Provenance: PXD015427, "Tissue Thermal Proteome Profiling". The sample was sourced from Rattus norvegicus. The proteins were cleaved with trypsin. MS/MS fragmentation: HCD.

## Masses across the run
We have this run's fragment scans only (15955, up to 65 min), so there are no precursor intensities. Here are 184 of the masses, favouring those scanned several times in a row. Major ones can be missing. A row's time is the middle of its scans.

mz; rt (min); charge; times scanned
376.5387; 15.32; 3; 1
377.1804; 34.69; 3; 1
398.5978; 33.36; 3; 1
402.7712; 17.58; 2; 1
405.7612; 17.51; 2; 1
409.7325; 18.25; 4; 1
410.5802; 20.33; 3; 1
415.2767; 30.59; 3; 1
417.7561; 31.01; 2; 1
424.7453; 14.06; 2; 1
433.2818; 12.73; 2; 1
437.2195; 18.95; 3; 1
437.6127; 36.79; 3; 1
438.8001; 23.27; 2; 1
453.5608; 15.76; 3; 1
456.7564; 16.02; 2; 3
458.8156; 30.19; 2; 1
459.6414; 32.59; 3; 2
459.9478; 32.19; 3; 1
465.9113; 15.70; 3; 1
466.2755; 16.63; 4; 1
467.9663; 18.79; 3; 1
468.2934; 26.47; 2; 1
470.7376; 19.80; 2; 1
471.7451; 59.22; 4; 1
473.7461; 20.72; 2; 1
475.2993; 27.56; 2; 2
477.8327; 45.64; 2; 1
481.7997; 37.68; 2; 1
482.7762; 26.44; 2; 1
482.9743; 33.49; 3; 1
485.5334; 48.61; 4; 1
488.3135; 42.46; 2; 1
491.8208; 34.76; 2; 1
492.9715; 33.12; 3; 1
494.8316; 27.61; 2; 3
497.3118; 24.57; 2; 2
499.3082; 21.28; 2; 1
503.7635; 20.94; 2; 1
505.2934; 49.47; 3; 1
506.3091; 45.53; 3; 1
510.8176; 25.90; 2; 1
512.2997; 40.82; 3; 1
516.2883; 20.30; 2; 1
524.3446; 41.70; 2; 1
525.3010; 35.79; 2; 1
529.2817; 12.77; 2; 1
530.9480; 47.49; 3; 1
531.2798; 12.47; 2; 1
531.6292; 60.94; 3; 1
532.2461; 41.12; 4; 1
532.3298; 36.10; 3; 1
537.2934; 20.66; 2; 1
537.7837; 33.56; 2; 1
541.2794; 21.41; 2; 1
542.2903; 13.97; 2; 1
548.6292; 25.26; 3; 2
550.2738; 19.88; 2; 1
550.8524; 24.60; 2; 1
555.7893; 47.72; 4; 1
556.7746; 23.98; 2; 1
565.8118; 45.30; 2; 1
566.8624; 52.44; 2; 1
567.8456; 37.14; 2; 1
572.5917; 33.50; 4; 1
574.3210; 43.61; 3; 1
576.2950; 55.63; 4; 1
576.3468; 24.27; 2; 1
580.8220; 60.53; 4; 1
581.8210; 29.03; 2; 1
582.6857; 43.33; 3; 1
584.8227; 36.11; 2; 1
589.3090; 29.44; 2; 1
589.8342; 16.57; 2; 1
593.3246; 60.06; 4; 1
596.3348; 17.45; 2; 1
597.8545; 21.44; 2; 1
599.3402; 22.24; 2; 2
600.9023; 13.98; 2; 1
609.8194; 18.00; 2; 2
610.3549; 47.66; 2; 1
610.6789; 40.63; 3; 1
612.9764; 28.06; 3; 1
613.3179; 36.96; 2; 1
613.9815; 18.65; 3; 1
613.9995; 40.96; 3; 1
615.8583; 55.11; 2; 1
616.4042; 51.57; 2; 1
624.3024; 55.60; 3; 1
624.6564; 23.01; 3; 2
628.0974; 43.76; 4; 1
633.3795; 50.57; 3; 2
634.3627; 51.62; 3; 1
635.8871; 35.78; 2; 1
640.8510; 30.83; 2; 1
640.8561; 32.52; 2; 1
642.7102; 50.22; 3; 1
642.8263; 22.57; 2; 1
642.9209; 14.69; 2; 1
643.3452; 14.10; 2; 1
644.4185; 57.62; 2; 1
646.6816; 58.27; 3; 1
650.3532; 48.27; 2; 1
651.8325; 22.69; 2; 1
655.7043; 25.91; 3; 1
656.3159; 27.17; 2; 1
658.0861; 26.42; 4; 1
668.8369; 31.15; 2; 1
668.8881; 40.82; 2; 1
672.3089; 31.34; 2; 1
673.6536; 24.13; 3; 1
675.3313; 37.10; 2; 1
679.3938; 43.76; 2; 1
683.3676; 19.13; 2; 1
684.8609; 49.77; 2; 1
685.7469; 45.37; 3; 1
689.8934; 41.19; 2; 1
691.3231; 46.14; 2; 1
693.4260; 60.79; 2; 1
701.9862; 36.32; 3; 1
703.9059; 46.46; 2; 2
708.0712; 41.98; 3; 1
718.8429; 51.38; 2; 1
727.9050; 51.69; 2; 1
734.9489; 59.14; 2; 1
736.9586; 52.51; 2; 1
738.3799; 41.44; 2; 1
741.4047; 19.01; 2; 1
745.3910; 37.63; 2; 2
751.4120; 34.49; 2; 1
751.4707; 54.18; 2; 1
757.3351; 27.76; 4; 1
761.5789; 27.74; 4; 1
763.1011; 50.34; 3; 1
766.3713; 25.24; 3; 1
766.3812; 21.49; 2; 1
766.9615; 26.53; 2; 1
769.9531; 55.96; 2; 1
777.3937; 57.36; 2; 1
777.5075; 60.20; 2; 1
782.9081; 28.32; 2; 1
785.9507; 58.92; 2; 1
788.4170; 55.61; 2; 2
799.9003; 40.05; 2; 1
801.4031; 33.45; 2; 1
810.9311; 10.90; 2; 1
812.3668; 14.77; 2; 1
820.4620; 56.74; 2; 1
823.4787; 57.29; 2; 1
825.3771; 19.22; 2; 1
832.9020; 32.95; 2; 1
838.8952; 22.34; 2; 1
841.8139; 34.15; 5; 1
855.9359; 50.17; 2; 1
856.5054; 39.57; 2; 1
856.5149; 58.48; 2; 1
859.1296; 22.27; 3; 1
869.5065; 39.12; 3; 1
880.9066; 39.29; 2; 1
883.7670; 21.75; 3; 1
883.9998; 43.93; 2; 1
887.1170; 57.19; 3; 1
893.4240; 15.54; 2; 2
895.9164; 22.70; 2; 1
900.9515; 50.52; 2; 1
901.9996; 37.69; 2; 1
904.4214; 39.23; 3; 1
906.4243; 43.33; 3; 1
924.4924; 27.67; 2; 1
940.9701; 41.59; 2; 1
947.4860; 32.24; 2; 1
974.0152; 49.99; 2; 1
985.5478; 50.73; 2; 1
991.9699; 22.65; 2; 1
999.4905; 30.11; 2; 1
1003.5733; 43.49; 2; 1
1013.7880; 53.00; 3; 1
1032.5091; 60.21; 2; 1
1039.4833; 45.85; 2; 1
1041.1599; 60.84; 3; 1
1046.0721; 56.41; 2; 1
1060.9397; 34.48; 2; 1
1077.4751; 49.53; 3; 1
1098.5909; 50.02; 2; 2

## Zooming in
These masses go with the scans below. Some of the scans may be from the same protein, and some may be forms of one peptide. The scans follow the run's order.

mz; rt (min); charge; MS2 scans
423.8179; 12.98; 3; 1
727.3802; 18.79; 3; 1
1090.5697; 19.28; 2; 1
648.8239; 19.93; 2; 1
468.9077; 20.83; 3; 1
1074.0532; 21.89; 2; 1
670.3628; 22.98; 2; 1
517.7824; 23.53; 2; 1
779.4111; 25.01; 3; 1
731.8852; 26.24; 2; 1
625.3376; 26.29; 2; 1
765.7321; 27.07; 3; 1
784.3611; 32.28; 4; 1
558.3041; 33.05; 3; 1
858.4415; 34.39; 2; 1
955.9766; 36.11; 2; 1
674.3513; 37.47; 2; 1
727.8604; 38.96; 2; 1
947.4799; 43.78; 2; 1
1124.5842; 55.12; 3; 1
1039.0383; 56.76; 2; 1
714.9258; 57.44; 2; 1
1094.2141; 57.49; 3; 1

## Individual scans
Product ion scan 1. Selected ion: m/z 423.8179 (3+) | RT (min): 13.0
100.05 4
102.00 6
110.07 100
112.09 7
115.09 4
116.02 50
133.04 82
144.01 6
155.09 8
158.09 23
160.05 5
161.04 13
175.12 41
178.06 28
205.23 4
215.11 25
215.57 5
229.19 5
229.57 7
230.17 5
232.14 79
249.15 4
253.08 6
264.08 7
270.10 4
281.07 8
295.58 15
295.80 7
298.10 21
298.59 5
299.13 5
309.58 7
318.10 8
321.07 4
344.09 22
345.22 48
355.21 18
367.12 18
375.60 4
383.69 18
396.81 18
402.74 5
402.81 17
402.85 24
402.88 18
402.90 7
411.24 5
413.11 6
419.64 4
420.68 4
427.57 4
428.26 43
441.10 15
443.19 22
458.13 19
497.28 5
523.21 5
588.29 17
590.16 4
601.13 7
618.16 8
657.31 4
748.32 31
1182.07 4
Fragment matches: {"175.12": "y1", "232.14": "y2", "345.22": "y3", "321.07": "b2", "458.13": "b3", "229.57": "b3²⁺", "618.16": "b4", "309.58": "b4²⁺", "158.09": "y1-NH3", "215.11": "y2-NH3", "428.26": "y4-CH4SO", "588.29": "y5-CH4SO", "748.32": "y6-CH4SO", "133.04": "a1", "590.16": "a4", "270.10": "internal-C(cam)H-CO", "298.10": "internal-C(cam)H", "110.07": "imm. H", "112.09": "imm. R-NH3"}
Matches:
1. C(cam)C(cam)HC(cam)C(cam)M(ox)LGR, high

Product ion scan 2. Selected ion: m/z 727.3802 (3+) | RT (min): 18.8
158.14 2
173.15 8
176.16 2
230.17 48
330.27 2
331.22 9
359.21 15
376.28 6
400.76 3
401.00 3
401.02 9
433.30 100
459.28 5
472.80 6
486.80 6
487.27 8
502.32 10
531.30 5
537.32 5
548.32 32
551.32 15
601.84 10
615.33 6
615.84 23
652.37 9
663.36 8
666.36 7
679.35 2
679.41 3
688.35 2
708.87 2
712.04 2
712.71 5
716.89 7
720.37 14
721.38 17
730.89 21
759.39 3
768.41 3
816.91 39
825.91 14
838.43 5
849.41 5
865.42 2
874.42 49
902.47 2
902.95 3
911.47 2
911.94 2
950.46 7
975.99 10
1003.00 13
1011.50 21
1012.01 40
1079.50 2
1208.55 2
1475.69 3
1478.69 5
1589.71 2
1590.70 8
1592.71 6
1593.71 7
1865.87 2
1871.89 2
Fragment matches: {"376.28": "y1", "433.30": "y2", "548.32": "y3", "720.37": "y5", "849.41": "y6", "950.46": "y7", "1079.50": "y8", "1208.55": "y9", "911.47": "y12²⁺", "359.21": "b1", "487.27": "b2", "615.33": "b3", "486.80": "b4²⁺", "551.32": "b5²⁺", "615.84": "b6²⁺", "666.36": "b7²⁺", "730.89": "b8²⁺", "759.39": "b9²⁺", "816.91": "b10²⁺", "874.42": "b11²⁺", "531.30": "y3-NH3", "838.43": "y11-H2O²⁺", "902.47": "y12-H2O²⁺", "865.42": "b11-H2O²⁺", "331.22": "a1", "459.28": "a2", "721.38": "precursor-H2O³⁺", "230.17": "tag ion"}
Matches:
1. (tmt)-EQQK(tmt)EETEGDDGK(tmt), high

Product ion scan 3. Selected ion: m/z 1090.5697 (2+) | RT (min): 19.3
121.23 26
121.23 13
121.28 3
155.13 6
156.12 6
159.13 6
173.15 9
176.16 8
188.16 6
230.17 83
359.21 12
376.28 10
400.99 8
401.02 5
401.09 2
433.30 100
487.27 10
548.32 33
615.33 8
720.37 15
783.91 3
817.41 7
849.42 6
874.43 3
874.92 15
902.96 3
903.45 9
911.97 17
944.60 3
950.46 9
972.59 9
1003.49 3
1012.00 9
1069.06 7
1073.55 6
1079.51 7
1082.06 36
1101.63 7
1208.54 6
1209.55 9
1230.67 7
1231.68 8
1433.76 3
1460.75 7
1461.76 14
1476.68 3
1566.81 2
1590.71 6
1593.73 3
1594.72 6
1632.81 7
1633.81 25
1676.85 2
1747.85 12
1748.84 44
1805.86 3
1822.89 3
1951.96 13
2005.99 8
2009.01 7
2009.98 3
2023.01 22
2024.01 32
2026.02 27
Same neutral mass as scan 2, in a different charge state and at about the same time. Shared peaks include scan 2's y1, y2, y3, y5, y6, y7, y8 and y9.
Fragment matches: {"376.28": "y1", "433.30": "y2", "548.32": "y3", "720.37": "y5", "849.42": "y6", "950.46": "y7", "1079.51": "y8", "1208.54": "y9", "359.21": "b1", "487.27": "b2", "615.33": "b3", "972.59": "b4", "1101.63": "b5", "1230.67": "b6", "1460.75": "b8", "1632.81": "b10", "1747.85": "b11", "874.43": "b11²⁺", "944.60": "a4", "1082.06": "precursor-NH3²⁺", "230.17": "tag ion", "1209.55": "y9+i", "1231.68": "b6+i"}
Matches:
1. (tmt)-EQQK(tmt)EETEGDDGK(tmt), high

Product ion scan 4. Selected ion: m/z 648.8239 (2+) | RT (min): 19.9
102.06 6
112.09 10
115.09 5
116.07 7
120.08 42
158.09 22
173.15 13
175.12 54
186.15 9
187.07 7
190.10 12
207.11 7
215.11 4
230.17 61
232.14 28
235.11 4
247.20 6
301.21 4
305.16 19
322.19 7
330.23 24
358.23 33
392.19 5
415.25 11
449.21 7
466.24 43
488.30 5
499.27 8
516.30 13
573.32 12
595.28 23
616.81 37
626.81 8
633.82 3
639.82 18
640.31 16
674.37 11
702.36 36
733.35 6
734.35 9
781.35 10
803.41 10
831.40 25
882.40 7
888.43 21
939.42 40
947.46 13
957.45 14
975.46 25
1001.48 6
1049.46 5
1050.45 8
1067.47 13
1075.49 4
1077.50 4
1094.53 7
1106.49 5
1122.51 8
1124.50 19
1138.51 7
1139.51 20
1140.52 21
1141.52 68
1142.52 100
Fragment matches: {"175.12": "y1", "322.19": "y2", "466.24": "y4", "595.28": "y5", "781.35": "y7", "882.40": "y8", "939.42": "y9", "358.23": "b1", "415.25": "b2", "516.30": "b3", "573.32": "b4", "702.36": "b5", "831.40": "b6", "888.43": "b7", "975.46": "b8", "158.09": "y1-NH3", "305.16": "y2-NH3", "392.19": "y3-NH3", "449.21": "y4-NH3", "499.27": "b3-NH3", "957.45": "b8-H2O", "330.23": "a1", "488.30": "a3", "674.37": "a5", "803.41": "a6", "947.46": "a8", "639.82": "precursor-H2O²⁺", "640.31": "precursor-NH3²⁺", "187.07": "internal-GE", "207.11": "internal-SF-CO", "235.11": "internal-SF", "102.06": "imm. E", "112.09": "imm. R-NH3", "120.08": "imm. F", "230.17": "tag ion"}
Matches:
1. (tmt)-QGTGEEGSFR, high

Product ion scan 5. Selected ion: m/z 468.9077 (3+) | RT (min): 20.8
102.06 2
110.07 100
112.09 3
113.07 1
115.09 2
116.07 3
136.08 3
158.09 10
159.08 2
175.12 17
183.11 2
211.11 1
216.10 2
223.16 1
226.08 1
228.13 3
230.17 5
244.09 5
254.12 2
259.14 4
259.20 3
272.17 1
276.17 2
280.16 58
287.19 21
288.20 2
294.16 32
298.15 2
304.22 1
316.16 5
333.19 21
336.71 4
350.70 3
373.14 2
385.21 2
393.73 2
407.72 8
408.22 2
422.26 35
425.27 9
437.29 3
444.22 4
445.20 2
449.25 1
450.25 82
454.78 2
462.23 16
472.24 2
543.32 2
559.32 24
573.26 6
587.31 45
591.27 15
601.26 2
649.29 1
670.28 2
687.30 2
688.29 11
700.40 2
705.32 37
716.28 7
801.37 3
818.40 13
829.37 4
Fragment matches: {"175.12": "y1", "276.17": "y2", "333.19": "y3", "462.23": "y4", "591.27": "y5", "705.32": "y6", "818.40": "y7", "287.19": "b1", "450.25": "b2", "587.31": "b3", "294.16": "b3²⁺", "700.40": "b4", "350.70": "b4²⁺", "407.72": "b5²⁺", "472.24": "b6²⁺", "158.09": "y1-NH3", "259.14": "y2-NH3", "316.16": "y3-NH3", "444.22": "y4-H2O", "445.20": "y4-NH3", "573.26": "y5-H2O", "687.30": "y6-H2O", "688.29": "y6-NH3", "801.37": "y7-NH3", "259.20": "a1", "422.26": "a2", "559.32": "a3", "159.08": "internal-GT", "216.10": "internal-NE-CO", "226.08": "internal-NE-H2O", "228.13": "internal-LN", "244.09": "internal-NE", "373.14": "internal-NEE", "102.06": "imm. E", "110.07": "imm. H", "112.09": "imm. R-NH3", "136.08": "imm. Y", "230.17": "tag ion"}
Matches:
1. (tmt)-GYHLNEEGTR, high

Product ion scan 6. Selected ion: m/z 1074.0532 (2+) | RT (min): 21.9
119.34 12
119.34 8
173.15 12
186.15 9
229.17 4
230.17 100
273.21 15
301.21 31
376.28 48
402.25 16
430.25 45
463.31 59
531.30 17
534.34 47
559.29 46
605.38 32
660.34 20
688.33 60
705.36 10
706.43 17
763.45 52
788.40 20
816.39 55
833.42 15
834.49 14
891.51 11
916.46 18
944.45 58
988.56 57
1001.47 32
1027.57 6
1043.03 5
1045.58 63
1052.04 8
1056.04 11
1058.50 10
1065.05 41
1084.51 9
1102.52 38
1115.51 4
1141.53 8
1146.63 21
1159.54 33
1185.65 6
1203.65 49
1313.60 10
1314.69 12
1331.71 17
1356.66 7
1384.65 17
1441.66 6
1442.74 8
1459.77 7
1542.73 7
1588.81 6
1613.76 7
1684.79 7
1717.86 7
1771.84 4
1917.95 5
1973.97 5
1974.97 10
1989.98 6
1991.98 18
Fragment matches: {"376.28": "y1", "463.31": "y2", "534.34": "y3", "605.38": "y4", "706.43": "y5", "763.45": "y6", "834.49": "y7", "891.51": "y8", "988.56": "y9", "1045.58": "y10", "1146.63": "y11", "1203.65": "y12", "1331.71": "y13", "1459.77": "y14", "1588.81": "y15", "1717.86": "y16", "301.21": "b1", "430.25": "b2", "559.29": "b3", "688.33": "b4", "816.39": "b5", "944.45": "b6", "1001.47": "b7", "1102.52": "b8", "1159.54": "b9", "1384.65": "b12", "1441.66": "b13", "1542.73": "b14", "1613.76": "b15", "1684.79": "b16", "1771.84": "b17", "1027.57": "y10-H2O", "1185.65": "y12-H2O", "1314.69": "y13-NH3", "1442.74": "y14-NH3", "1084.51": "b8-H2O", "1141.53": "b9-H2O", "273.21": "a1", "402.25": "a2", "531.30": "a3", "660.34": "a4", "788.40": "a5", "916.46": "a6", "1356.66": "a12", "1065.05": "precursor-H2O²⁺", "230.17": "tag ion"}
Matches:
1. (tmt)-AEEEQQGTGPGAGTAASK(tmt), high

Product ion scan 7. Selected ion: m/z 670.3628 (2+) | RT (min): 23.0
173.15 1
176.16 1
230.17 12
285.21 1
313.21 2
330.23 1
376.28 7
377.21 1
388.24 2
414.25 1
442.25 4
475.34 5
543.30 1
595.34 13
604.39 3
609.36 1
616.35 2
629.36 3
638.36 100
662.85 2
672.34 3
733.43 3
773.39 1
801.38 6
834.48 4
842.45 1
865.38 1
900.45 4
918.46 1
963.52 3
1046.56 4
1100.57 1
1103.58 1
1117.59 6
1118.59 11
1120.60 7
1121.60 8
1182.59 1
Fragment matches: {"376.28": "y1", "475.34": "y2", "604.39": "y3", "733.43": "y4", "834.48": "y5", "963.52": "y6", "377.21": "b1", "865.38": "b5", "442.25": "b2-CH4SO", "543.30": "b3-CH4SO", "672.34": "b4-CH4SO", "801.38": "b5-CH4SO", "900.45": "b6-CH4SO", "638.36": "precursor-CH4SO²⁺", "230.17": "tag ion"}
Matches:
1. (tmt)-M(ox)ETEEVK(tmt), fairly high

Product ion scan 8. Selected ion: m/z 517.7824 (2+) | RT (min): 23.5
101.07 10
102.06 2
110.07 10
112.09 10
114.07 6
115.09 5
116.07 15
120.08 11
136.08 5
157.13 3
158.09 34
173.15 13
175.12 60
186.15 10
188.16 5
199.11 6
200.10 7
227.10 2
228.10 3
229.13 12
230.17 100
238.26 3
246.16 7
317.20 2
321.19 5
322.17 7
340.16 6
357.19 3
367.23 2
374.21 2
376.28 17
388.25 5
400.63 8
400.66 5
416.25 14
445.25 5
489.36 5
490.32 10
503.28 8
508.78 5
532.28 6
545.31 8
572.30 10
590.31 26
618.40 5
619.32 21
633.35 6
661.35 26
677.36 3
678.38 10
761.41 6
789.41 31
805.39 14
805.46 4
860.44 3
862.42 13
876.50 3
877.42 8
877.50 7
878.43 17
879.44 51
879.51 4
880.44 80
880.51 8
Fragment matches: {"175.12": "y1", "246.16": "y2", "374.21": "y3", "445.25": "y4", "532.28": "y5", "619.32": "y6", "416.25": "b1", "503.28": "b2", "590.31": "b3", "661.35": "b4", "789.41": "b5", "860.44": "b6", "158.09": "y1-NH3", "229.13": "y2-NH3", "357.19": "y3-NH3", "572.30": "b3-H2O", "388.25": "a1", "633.35": "a4", "761.41": "a5", "508.78": "precursor-H2O²⁺", "101.07": "imm. Q", "112.09": "imm. R-NH3", "230.17": "tag ion"}
Matches:
1. (tmt)-WSSAQAR, high

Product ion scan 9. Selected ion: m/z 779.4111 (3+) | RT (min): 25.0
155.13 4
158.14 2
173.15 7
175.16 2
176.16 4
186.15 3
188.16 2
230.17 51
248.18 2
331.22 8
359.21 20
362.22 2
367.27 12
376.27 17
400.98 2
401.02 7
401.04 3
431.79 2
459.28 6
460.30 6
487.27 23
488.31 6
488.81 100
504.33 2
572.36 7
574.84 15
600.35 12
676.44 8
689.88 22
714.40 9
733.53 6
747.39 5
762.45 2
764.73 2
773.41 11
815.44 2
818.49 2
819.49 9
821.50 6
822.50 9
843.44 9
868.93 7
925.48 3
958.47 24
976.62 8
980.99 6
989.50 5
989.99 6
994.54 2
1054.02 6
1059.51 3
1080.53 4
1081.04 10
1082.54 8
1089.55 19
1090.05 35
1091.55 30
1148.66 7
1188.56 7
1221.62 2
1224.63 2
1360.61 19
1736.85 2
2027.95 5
Fragment matches: {"376.27": "y1", "733.53": "y2", "367.27": "y2²⁺", "431.79": "y3²⁺", "460.30": "y4²⁺", "976.62": "y5", "488.81": "y5²⁺", "1148.66": "y7", "574.84": "y7²⁺", "689.88": "y9²⁺", "747.39": "y10²⁺", "1736.85": "y12", "868.93": "y12²⁺", "925.48": "y13²⁺", "989.50": "y14²⁺", "359.21": "b1", "487.27": "b2", "600.35": "b3", "714.40": "b4", "843.44": "b5", "958.47": "b6", "1059.51": "b7", "1188.56": "b8", "1360.61": "b10", "980.99": "b14²⁺", "331.22": "a1", "459.28": "a2", "572.36": "a3", "815.44": "a5", "773.41": "precursor-H2O³⁺", "230.17": "tag ion"}
Matches:
1. (tmt)-EQINEDTEGDGGEK(tmt)K(tmt), high

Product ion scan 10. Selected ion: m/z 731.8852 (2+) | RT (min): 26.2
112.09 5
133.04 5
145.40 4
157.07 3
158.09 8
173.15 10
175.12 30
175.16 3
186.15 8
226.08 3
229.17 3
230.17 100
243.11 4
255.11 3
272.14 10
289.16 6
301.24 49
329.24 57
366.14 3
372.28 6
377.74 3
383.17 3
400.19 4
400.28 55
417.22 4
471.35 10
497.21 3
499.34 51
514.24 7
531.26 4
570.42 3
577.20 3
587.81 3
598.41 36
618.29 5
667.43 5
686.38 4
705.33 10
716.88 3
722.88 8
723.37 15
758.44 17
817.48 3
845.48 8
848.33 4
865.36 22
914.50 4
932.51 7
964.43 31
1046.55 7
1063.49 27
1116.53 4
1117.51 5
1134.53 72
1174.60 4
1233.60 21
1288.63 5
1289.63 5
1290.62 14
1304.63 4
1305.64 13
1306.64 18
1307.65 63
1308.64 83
Fragment matches: {"175.12": "y1", "289.16": "y2", "417.22": "y3", "531.26": "y4", "618.29": "y5", "705.33": "y6", "865.36": "y7", "964.43": "y8", "1063.49": "y9", "1134.53": "y10", "329.24": "b1", "400.28": "b2", "499.34": "b3", "598.41": "b4", "758.44": "b5", "845.48": "b6", "932.51": "b7", "1046.55": "b8", "1174.60": "b9", "158.09": "y1-NH3", "272.14": "y2-NH3", "400.19": "y3-NH3", "514.24": "y4-NH3", "848.33": "y7-NH3", "1116.53": "y10-H2O", "1117.51": "y10-NH3", "914.50": "b7-H2O", "301.24": "a1", "372.28": "a2", "471.35": "a3", "570.42": "a4", "817.48": "a6", "722.88": "precursor-H2O²⁺", "723.37": "precursor-NH3²⁺", "243.11": "internal-NQ", "112.09": "imm. R-NH3", "133.04": "imm. C(cam)", "230.17": "tag ion"}
Matches:
1. (tmt)-VAVVC(cam)SSNQNR, high

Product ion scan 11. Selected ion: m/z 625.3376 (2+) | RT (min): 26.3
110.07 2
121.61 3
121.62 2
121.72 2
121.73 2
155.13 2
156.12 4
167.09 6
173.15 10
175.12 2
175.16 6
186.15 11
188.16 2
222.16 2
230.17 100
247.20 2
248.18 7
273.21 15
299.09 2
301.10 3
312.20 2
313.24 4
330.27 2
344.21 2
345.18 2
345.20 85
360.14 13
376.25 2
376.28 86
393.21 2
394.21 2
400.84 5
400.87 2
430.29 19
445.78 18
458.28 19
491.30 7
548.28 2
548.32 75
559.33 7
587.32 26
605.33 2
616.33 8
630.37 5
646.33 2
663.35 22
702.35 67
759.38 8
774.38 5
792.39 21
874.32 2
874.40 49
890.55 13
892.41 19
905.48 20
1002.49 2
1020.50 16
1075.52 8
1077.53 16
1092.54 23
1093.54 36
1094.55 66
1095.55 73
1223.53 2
Fragment matches: {"376.28": "y1", "491.30": "y2", "548.32": "y3", "663.35": "y4", "792.39": "y5", "905.48": "y6", "345.20": "b1", "458.28": "b2", "587.32": "b3", "702.35": "b4", "759.38": "b5", "874.40": "b6", "646.33": "y4-NH3", "774.38": "y5-H2O", "430.29": "a2", "559.33": "a3", "616.33": "precursor-H2O²⁺", "230.17": "tag ion"}
Matches:
1. (tmt)-DIEDGDK(tmt), high

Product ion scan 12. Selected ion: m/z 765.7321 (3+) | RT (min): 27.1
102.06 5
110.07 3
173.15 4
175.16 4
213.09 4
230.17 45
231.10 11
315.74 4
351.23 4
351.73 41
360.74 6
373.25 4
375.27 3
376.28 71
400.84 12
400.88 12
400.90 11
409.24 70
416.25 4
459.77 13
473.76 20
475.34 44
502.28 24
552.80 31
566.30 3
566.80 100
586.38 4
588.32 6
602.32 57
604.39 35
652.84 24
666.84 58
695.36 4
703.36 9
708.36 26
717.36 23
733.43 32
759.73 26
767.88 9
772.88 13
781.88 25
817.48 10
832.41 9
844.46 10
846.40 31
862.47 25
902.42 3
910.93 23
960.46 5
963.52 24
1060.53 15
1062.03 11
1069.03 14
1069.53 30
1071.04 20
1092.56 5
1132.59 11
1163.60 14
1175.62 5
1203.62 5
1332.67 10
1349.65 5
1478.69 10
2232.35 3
Fragment matches: {"376.28": "y1", "475.34": "y2", "604.39": "y3", "733.43": "y4", "862.47": "y5", "963.52": "y6", "1092.56": "y7", "1163.60": "y8", "1349.65": "y10", "1478.69": "y11", "351.73": "b2²⁺", "817.48": "b3", "409.24": "b3²⁺", "473.76": "b4²⁺", "502.28": "b5²⁺", "1132.59": "b6", "566.80": "b6²⁺", "1203.62": "b7", "602.32": "b7²⁺", "1332.67": "b8", "666.84": "b8²⁺", "717.36": "b9²⁺", "781.88": "b10²⁺", "846.40": "b11²⁺", "910.93": "b12²⁺", "960.46": "b13²⁺", "586.38": "y3-H2O", "844.46": "y5-H2O", "708.36": "b9-H2O²⁺", "772.88": "b10-H2O²⁺", "902.42": "b12-NH3²⁺", "1175.62": "a7", "759.73": "precursor-H2O³⁺", "213.09": "internal-ET-H2O", "231.10": "internal-ET", "102.06": "imm. E", "230.17": "tag ion"}
Matches:
1. (tmt)-K(tmt)DDEGEAETEEEVK(tmt), high

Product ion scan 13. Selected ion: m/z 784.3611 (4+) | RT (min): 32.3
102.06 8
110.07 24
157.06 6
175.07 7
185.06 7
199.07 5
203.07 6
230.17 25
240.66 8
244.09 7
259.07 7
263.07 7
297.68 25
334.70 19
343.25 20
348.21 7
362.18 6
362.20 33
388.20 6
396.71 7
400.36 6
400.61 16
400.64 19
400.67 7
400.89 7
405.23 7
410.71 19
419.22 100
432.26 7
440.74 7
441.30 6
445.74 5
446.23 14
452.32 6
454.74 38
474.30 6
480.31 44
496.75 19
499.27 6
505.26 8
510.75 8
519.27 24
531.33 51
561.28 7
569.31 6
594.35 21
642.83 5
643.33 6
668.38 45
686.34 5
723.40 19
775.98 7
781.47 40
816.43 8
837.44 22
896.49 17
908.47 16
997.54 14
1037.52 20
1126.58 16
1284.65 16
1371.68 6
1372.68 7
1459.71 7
Fragment matches: {"474.30": "y4", "531.33": "y5", "668.38": "y6", "334.70": "y6²⁺", "781.47": "y7", "896.49": "y8", "997.54": "y9", "499.27": "y9²⁺", "1126.58": "y10", "1284.65": "y12", "642.83": "y12²⁺", "1371.68": "y13", "686.34": "y13²⁺", "343.25": "b1", "480.31": "b2", "240.66": "b2²⁺", "594.35": "b3", "297.68": "b3²⁺", "723.40": "b4", "362.20": "b4²⁺", "837.44": "b5", "419.22": "b5²⁺", "908.47": "b6", "454.74": "b6²⁺", "1037.52": "b7", "519.27": "b7²⁺", "410.71": "b5-NH3²⁺", "445.74": "b6-H2O²⁺", "446.23": "b6-NH3²⁺", "510.75": "b7-NH3²⁺", "452.32": "a2", "157.06": "internal-SS-H2O", "175.07": "internal-SS", "185.06": "internal-DS-H2O", "203.07": "internal-DS", "244.09": "internal-NE", "263.07": "internal-M(ox)D", "102.06": "imm. E", "110.07": "imm. H", "230.17": "tag ion", "643.33": "y12²⁺+i", "1372.68": "y13+i"}
Matches:
1. (tmt)-LHNENAEM(ox)DSDSSSSGTETDLHGSLRV as its M+1 isotope, high

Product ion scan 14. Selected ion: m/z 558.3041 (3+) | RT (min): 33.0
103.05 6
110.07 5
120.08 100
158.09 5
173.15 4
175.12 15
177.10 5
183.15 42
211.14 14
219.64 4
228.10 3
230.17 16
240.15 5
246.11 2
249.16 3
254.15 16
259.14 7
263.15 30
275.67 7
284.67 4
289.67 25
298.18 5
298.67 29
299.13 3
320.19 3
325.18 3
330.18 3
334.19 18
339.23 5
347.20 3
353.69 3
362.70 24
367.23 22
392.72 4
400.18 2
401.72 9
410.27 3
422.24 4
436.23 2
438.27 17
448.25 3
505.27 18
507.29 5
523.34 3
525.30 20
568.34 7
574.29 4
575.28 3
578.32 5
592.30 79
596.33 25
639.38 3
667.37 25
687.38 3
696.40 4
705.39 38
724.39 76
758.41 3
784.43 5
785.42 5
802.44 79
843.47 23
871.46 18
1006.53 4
Fragment matches: {"175.12": "y1", "347.20": "y3", "448.25": "y4", "505.27": "y5", "592.30": "y6", "705.39": "y7", "802.44": "y8", "401.72": "y8²⁺", "1006.53": "y10", "367.23": "b1", "438.27": "b2", "219.64": "b2²⁺", "525.30": "b3", "263.15": "b3²⁺", "596.33": "b4", "298.67": "b4²⁺", "667.37": "b5", "334.19": "b5²⁺", "724.39": "b6", "362.70": "b6²⁺", "871.46": "b7", "436.23": "b7²⁺", "158.09": "y1-NH3", "259.14": "y2-NH3", "330.18": "y3-NH3", "574.29": "y6-H2O", "575.28": "y6-NH3", "687.38": "y7-H2O", "784.43": "y8-H2O", "785.42": "y8-NH3", "392.72": "y8-H2O²⁺", "507.29": "b3-H2O", "254.15": "b3-H2O²⁺", "578.32": "b4-H2O", "289.67": "b4-H2O²⁺", "325.18": "b5-H2O²⁺", "353.69": "b6-H2O²⁺", "339.23": "a1", "410.27": "a2", "568.34": "a4", "639.38": "a5", "696.40": "a6", "843.47": "a7", "183.15": "internal-PL-CO", "211.14": "internal-PL", "228.10": "internal-SGT-H2O", "246.11": "internal-SGT", "298.18": "internal-PLS", "110.07": "imm. H", "120.08": "imm. F", "230.17": "tag ion"}
Matches:
1. (tmt)-HASAAGFPLSGTATR, high

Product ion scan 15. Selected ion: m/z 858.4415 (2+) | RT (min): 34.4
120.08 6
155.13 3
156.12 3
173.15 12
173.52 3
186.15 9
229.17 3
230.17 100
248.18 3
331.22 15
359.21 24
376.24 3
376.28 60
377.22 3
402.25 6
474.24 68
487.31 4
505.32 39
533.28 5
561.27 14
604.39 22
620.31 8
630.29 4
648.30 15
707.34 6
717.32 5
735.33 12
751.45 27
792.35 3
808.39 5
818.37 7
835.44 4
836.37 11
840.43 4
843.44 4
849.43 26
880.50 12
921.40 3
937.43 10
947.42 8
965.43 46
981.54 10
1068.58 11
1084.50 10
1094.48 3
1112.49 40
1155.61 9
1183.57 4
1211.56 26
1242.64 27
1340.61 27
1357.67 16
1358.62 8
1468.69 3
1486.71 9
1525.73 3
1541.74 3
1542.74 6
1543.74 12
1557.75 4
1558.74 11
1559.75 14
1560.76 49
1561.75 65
Fragment matches: {"376.28": "y1", "505.32": "y2", "604.39": "y3", "751.45": "y4", "880.50": "y5", "981.54": "y6", "1068.58": "y7", "1155.61": "y8", "1242.64": "y9", "1357.67": "y10", "359.21": "b1", "474.24": "b2", "561.27": "b3", "648.30": "b4", "735.33": "b5", "965.43": "b7", "1112.49": "b8", "1211.56": "b9", "1340.61": "b10", "487.31": "y2-H2O", "630.29": "b4-H2O", "717.32": "b5-H2O", "818.37": "b6-H2O", "947.42": "b7-H2O", "1094.48": "b8-H2O", "331.22": "a1", "533.28": "a3", "620.31": "a4", "707.34": "a5", "937.43": "a7", "1084.50": "a8", "1183.57": "a9", "849.43": "precursor-H2O²⁺", "120.08": "imm. F", "230.17": "tag ion"}
Matches:
1. (tmt)-EDSSSTEFVEK(tmt), high

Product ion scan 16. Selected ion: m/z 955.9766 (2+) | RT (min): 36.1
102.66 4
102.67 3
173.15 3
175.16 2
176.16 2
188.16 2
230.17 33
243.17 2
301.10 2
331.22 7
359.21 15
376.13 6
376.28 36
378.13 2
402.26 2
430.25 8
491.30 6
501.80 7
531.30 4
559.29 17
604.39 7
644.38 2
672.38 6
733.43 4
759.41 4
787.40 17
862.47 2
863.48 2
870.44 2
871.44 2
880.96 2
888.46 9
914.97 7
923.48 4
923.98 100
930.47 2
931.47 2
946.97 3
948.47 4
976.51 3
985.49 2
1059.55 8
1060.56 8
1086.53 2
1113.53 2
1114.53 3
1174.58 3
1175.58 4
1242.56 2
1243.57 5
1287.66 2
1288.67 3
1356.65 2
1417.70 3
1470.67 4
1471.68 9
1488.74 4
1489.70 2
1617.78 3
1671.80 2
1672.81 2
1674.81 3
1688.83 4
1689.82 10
Fragment matches: {"376.28": "y1", "491.30": "y2", "604.39": "y3", "733.43": "y4", "862.47": "y5", "976.51": "y6", "359.21": "b1", "430.25": "b2", "559.29": "b3", "672.38": "b4", "787.40": "b5", "1059.55": "y7-CH4SO", "1174.58": "y8-CH4SO", "1287.66": "y9-CH4SO", "870.44": "b6-CH4SO", "1113.53": "b8-CH4SO", "1242.56": "b9-CH4SO", "1470.67": "b11-CH4SO", "331.22": "a1", "402.26": "a2", "531.30": "a3", "644.38": "a4", "759.41": "a5", "923.48": "precursor-CH4SO²⁺", "230.17": "tag ion", "863.48": "y5+i", "871.44": "b6-CH4SO+i", "923.98": "precursor-CH4SO²⁺+i", "1060.56": "y7-CH4SO+i", "1114.53": "b8-CH4SO+i", "1175.58": "y8-CH4SO+i", "1243.57": "b9-CH4SO+i", "1288.67": "y9-CH4SO+i", "1471.68": "b11-CH4SO+i"}
Matches:
1. (tmt)-EAELDM(ox)NEELDK(tmt) as its M+1 isotope, high

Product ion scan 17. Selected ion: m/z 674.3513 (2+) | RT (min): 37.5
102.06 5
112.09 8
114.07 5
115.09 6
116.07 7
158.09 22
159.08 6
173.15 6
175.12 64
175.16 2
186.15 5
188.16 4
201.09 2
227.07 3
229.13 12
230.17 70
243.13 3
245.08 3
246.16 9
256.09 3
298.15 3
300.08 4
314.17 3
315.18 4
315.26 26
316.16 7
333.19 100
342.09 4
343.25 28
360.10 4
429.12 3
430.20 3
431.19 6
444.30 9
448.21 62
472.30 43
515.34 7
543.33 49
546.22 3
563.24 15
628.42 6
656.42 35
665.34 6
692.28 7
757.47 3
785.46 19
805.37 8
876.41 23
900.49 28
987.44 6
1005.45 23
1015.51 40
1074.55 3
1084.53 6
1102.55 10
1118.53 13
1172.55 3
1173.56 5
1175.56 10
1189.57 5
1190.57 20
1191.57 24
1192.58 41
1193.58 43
Fragment matches: {"175.12": "y1", "246.16": "y2", "333.19": "y3", "448.21": "y4", "563.24": "y5", "692.28": "y6", "805.37": "y7", "876.41": "y8", "1005.45": "y9", "343.25": "b1", "472.30": "b2", "543.33": "b3", "656.42": "b4", "785.46": "b5", "900.49": "b6", "1015.51": "b7", "1102.55": "b8", "158.09": "y1-NH3", "229.13": "y2-NH3", "315.18": "y3-H2O", "316.16": "y3-NH3", "430.20": "y4-H2O", "431.19": "y4-NH3", "546.22": "y5-NH3", "987.44": "y9-H2O", "1084.53": "b8-H2O", "315.26": "a1", "444.30": "a2", "515.34": "a3", "628.42": "a4", "757.47": "a5", "1074.55": "a8", "665.34": "precursor-H2O²⁺", "159.08": "internal-SA", "201.09": "internal-EA", "227.07": "internal-ED-H2O", "243.13": "internal-IE", "245.08": "internal-ED", "314.17": "internal-EAI", "342.09": "internal-EDD-H2O", "360.10": "internal-EDD", "102.06": "imm. E", "112.09": "imm. R-NH3", "230.17": "tag ion"}
Matches:
1. (tmt)-LEAIEDDSAR, high

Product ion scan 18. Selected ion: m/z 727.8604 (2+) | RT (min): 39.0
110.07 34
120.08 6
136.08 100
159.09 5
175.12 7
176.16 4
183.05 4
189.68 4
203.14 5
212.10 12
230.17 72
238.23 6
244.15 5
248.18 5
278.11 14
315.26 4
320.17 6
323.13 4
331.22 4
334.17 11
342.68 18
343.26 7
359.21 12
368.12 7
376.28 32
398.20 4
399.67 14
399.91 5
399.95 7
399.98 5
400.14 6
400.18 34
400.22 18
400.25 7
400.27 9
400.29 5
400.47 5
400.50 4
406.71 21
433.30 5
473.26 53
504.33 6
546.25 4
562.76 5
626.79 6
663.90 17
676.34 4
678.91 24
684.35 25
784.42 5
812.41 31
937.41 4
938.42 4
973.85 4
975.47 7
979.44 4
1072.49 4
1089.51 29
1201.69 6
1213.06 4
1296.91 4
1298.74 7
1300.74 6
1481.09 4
Fragment matches: {"203.14": "y2", "359.21": "b1", "473.26": "b2", "684.35": "b4", "812.41": "b5", "975.47": "b6", "1089.51": "b7", "1072.49": "b7-NH3", "331.22": "a1", "784.42": "a5", "136.08": "imm. Y", "230.17": "tag ion"}
Matches:
1. (tmt)-ENPNQYNYIA, high

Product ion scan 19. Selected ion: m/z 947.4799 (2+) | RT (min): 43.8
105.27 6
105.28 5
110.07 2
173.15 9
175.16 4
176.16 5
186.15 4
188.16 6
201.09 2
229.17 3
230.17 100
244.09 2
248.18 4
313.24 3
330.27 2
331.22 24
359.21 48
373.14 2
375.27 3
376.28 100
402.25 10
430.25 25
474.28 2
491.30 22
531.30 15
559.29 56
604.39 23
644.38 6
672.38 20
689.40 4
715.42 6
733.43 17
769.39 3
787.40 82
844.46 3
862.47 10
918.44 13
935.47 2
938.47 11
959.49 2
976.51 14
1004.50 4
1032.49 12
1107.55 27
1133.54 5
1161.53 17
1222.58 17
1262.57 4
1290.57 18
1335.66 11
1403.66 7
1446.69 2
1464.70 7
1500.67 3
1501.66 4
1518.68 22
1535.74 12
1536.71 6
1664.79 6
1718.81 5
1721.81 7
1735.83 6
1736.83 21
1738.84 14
Fragment matches: {"376.28": "y1", "491.30": "y2", "604.39": "y3", "733.43": "y4", "862.47": "y5", "976.51": "y6", "1107.55": "y7", "1222.58": "y8", "1335.66": "y9", "1464.70": "y10", "1535.74": "y11", "359.21": "b1", "430.25": "b2", "559.29": "b3", "672.38": "b4", "787.40": "b5", "918.44": "b6", "1032.49": "b7", "1161.53": "b8", "1290.57": "b9", "1403.66": "b10", "1518.68": "b11", "474.28": "y2-NH3", "715.42": "y4-H2O", "844.46": "y5-H2O", "959.49": "y6-NH3", "1446.69": "y10-H2O", "769.39": "b5-H2O", "1500.67": "b11-H2O", "1501.66": "b11-NH3", "331.22": "a1", "402.25": "a2", "531.30": "a3", "644.38": "a4", "1004.50": "a7", "1133.54": "a8", "1262.57": "a9", "938.47": "precursor-H2O²⁺", "201.09": "internal-AE", "244.09": "internal-NE", "373.14": "internal-NEE", "230.17": "tag ion"}
Matches:
1. (tmt)-EAELDMNEELDK(tmt), high

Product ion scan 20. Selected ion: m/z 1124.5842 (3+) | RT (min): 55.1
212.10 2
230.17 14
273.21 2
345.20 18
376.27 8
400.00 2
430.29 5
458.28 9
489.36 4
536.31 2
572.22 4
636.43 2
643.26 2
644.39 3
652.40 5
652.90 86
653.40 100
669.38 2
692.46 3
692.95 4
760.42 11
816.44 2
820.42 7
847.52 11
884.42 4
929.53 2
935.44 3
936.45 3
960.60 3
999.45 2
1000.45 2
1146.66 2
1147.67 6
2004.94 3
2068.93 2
Fragment matches: -
Matches: no reliable match

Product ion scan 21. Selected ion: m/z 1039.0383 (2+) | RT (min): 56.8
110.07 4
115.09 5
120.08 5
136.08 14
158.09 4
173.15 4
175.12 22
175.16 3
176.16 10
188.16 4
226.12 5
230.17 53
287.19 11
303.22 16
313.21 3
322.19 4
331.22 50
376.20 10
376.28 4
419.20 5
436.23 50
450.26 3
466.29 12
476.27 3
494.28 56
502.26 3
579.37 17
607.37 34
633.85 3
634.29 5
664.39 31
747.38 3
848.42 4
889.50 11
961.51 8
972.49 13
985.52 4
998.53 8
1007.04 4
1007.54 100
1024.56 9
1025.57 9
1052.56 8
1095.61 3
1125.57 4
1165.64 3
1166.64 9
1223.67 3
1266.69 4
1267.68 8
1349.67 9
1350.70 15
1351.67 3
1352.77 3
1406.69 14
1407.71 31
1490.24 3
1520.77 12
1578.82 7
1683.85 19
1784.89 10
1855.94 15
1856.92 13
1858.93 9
Fragment matches: {"175.12": "y1", "322.19": "y2", "436.23": "y3", "331.22": "b1", "494.28": "b2", "607.37": "b3", "664.39": "b4", "889.50": "b6", "1052.56": "b7", "1165.64": "b8", "1266.69": "b9", "158.09": "y1-NH3", "419.20": "y3-NH3", "634.29": "y5-CH4SO", "747.38": "y6-CH4SO", "848.42": "y7-CH4SO", "961.51": "y8-CH4SO", "476.27": "b2-H2O", "303.22": "a1", "466.29": "a2", "579.37": "a3", "1024.56": "a7", "1007.04": "precursor-CH4SO²⁺", "226.12": "internal-PQ", "502.26": "internal-PQYL", "120.08": "imm. F", "136.08": "imm. Y", "230.17": "tag ion", "1025.57": "a7+i"}
Matches:
1. (tmt)-TYLGPQYLTLM(ox)DNFR, high

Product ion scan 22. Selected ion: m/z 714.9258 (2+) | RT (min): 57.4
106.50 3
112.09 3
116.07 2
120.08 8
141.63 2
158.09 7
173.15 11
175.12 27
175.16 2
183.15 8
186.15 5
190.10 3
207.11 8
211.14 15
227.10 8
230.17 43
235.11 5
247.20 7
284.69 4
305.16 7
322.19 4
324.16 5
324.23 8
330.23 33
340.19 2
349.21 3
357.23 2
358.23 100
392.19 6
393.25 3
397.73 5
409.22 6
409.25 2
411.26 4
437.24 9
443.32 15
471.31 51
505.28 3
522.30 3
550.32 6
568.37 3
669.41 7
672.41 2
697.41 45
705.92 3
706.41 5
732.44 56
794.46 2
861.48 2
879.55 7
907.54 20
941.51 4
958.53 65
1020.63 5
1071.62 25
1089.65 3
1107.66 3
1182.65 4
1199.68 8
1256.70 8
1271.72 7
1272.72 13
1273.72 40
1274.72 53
Fragment matches: {"175.12": "y1", "322.19": "y2", "409.22": "y3", "732.44": "y6", "861.48": "y7", "958.53": "y8", "1071.62": "y9", "358.23": "b1", "471.31": "b2", "568.37": "b3", "697.41": "b4", "794.46": "b5", "907.54": "b6", "1020.63": "b7", "1107.66": "b8", "158.09": "y1-NH3", "305.16": "y2-NH3", "392.19": "y3-NH3", "505.28": "y4-NH3", "941.51": "y8-NH3", "1089.65": "b8-H2O", "330.23": "a1", "443.32": "a2", "669.41": "a4", "879.55": "a6", "705.92": "precursor-H2O²⁺", "706.41": "precursor-NH3²⁺", "183.15": "internal-LP-CO", "207.11": "internal-SF-CO", "211.14": "internal-LP", "227.10": "internal-PE", "235.11": "internal-SF", "324.16": "internal-PEP", "324.23": "internal-PLI", "340.19": "internal-LPE", "411.26": "internal-PLIS", "437.24": "internal-LPEP", "550.32": "internal-PEPLI", "112.09": "imm. R-NH3", "120.08": "imm. F", "230.17": "tag ion"}
Matches:
1. (tmt)-QLPEPLISFR, high

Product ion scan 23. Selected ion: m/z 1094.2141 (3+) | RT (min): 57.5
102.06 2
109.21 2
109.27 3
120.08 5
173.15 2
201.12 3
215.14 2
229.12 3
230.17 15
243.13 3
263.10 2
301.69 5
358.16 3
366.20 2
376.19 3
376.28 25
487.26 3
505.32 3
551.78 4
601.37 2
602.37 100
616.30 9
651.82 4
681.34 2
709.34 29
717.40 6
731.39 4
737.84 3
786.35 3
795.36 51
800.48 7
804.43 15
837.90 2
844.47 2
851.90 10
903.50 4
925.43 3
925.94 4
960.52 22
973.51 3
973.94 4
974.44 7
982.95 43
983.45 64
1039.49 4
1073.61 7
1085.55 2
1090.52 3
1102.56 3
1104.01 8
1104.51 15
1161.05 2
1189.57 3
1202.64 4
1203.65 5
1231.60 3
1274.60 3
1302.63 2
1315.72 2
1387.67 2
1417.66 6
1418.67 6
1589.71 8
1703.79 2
Fragment matches: {"376.28": "y1", "505.32": "y2", "602.37": "y3", "301.69": "y3²⁺", "717.40": "y4", "804.43": "y5", "903.50": "y6", "960.52": "y7", "1073.61": "y8", "1202.64": "y9", "1315.72": "y10", "731.39": "b4", "366.20": "b4²⁺", "844.47": "b5", "973.51": "b6", "487.26": "b6²⁺", "1102.56": "b7", "551.78": "b7²⁺", "1231.60": "b8", "616.30": "b8²⁺", "1302.63": "b9", "651.82": "b9²⁺", "1417.66": "b10", "709.34": "b10²⁺", "737.84": "b11²⁺", "1589.71": "b12", "795.36": "b12²⁺", "851.90": "b13²⁺", "925.43": "b14²⁺", "982.95": "b15²⁺", "1039.49": "b16²⁺", "1104.01": "b17²⁺", "786.35": "b12-H2O²⁺", "973.94": "b15-H2O²⁺", "974.44": "b15-NH3²⁺", "201.12": "internal-DI-CO", "215.14": "internal-EI-CO", "229.12": "internal-DI", "243.13": "internal-EI", "263.10": "internal-FD", "358.16": "internal-DIE", "376.19": "internal-DIF", "102.06": "imm. E", "120.08": "imm. F", "230.17": "tag ion", "925.94": "b14²⁺+i", "983.45": "b15²⁺+i", "1104.51": "b17²⁺+i", "1203.65": "y9+i", "1418.67": "b10+i"}
Matches:
1. (tmt)-SREEIEEEAN(deam)GDIFDIEIGVSDPEK(tmt) as its M+1 isotope, fairly high

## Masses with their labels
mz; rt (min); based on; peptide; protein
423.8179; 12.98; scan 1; C(cam)C(cam)HC(cam)C(cam)M(ox)LGR; Fbln1
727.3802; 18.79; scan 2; (tmt)-EQQK(tmt)EETEGDDGK(tmt); Hmgn5
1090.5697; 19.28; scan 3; (tmt)-EQQK(tmt)EETEGDDGK(tmt); Hmgn5
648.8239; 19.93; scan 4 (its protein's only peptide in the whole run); (tmt)-QGTGEEGSFR; Parp3 (rests on one peptide)
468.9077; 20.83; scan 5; (tmt)-GYHLNEEGTR; Fbln1
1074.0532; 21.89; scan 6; (tmt)-AEEEQQGTGPGAGTAASK(tmt); Arhgap45
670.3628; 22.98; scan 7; (tmt)-M(ox)ETEEVK(tmt); Hmgn5
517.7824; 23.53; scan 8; (tmt)-WSSAQAR; Usp24
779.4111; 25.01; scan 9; (tmt)-EQINEDTEGDGGEK(tmt)K(tmt); Hmgn5
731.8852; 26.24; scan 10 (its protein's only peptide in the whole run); (tmt)-VAVVC(cam)SSNQNR; Ssu72 (rests on one peptide)
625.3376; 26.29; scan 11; (tmt)-DIEDGDK(tmt); Cul4b
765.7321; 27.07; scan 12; (tmt)-K(tmt)DDEGEAETEEEVK(tmt); Hmgn5
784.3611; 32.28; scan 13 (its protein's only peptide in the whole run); (tmt)-LHNENAEM(ox)DSDSSSSGTETDLHGSLRV as its M+1 isotope; Ube2z (rests on one peptide)
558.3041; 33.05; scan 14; (tmt)-HASAAGFPLSGTATR; Arhgap45
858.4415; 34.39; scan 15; (tmt)-EDSSSTEFVEK(tmt); Snx2
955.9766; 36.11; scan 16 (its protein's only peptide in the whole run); (tmt)-EAELDM(ox)NEELDK(tmt) as its M+1 isotope; Pafah1b1 (rests on one peptide)
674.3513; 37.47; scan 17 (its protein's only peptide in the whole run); (tmt)-LEAIEDDSAR; Usp14 (rests on one peptide)
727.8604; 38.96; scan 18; (tmt)-ENPNQYNYIA; Cul4b
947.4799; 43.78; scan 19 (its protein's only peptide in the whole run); (tmt)-EAELDMNEELDK(tmt); Pafah1b1 (rests on one peptide)
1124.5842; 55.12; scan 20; no label; -
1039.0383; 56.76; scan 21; (tmt)-TYLGPQYLTLM(ox)DNFR; Inhca
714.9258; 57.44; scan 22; (tmt)-QLPEPLISFR; Arhgap45
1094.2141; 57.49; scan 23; (tmt)-SREEIEEEAN(deam)GDIFDIEIGVSDPEK(tmt) as its M+1 isotope; Snx2

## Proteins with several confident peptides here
- Scans 1 and 5: 2 peptides of Fibulin-1 (Fbln1, D3ZQ25). These scans cover residues 109-117 and 346-355 of its 705 residues.
- Scans 2, 3, 7, 9 and 12: 4 peptides of High mobility group nucleosome-binding domain-containing protein 5 (Hmgn5, B4F777). These scans cover residues 92-113 and 197-223 of its 429 residues.
- Scans 6, 14 and 22: 3 peptides of Rho GTPase activating protein 45 (Arhgap45, A0ABK0L8V3). These scans cover residues 131-145, 486-503 and 897-906 of its 1177 residues.
- Scans 11 and 18: 2 peptides of Cullin-4B (Cul4b, A6JMK5). These scans cover residues 859-865 and 962-971 of its 971 residues.
- Scans 15 and 23: 2 peptides of Sorting nexin-2 (Snx2, F7ENB2). These scans cover residues 127-151 and 224-234 of its 523 residues.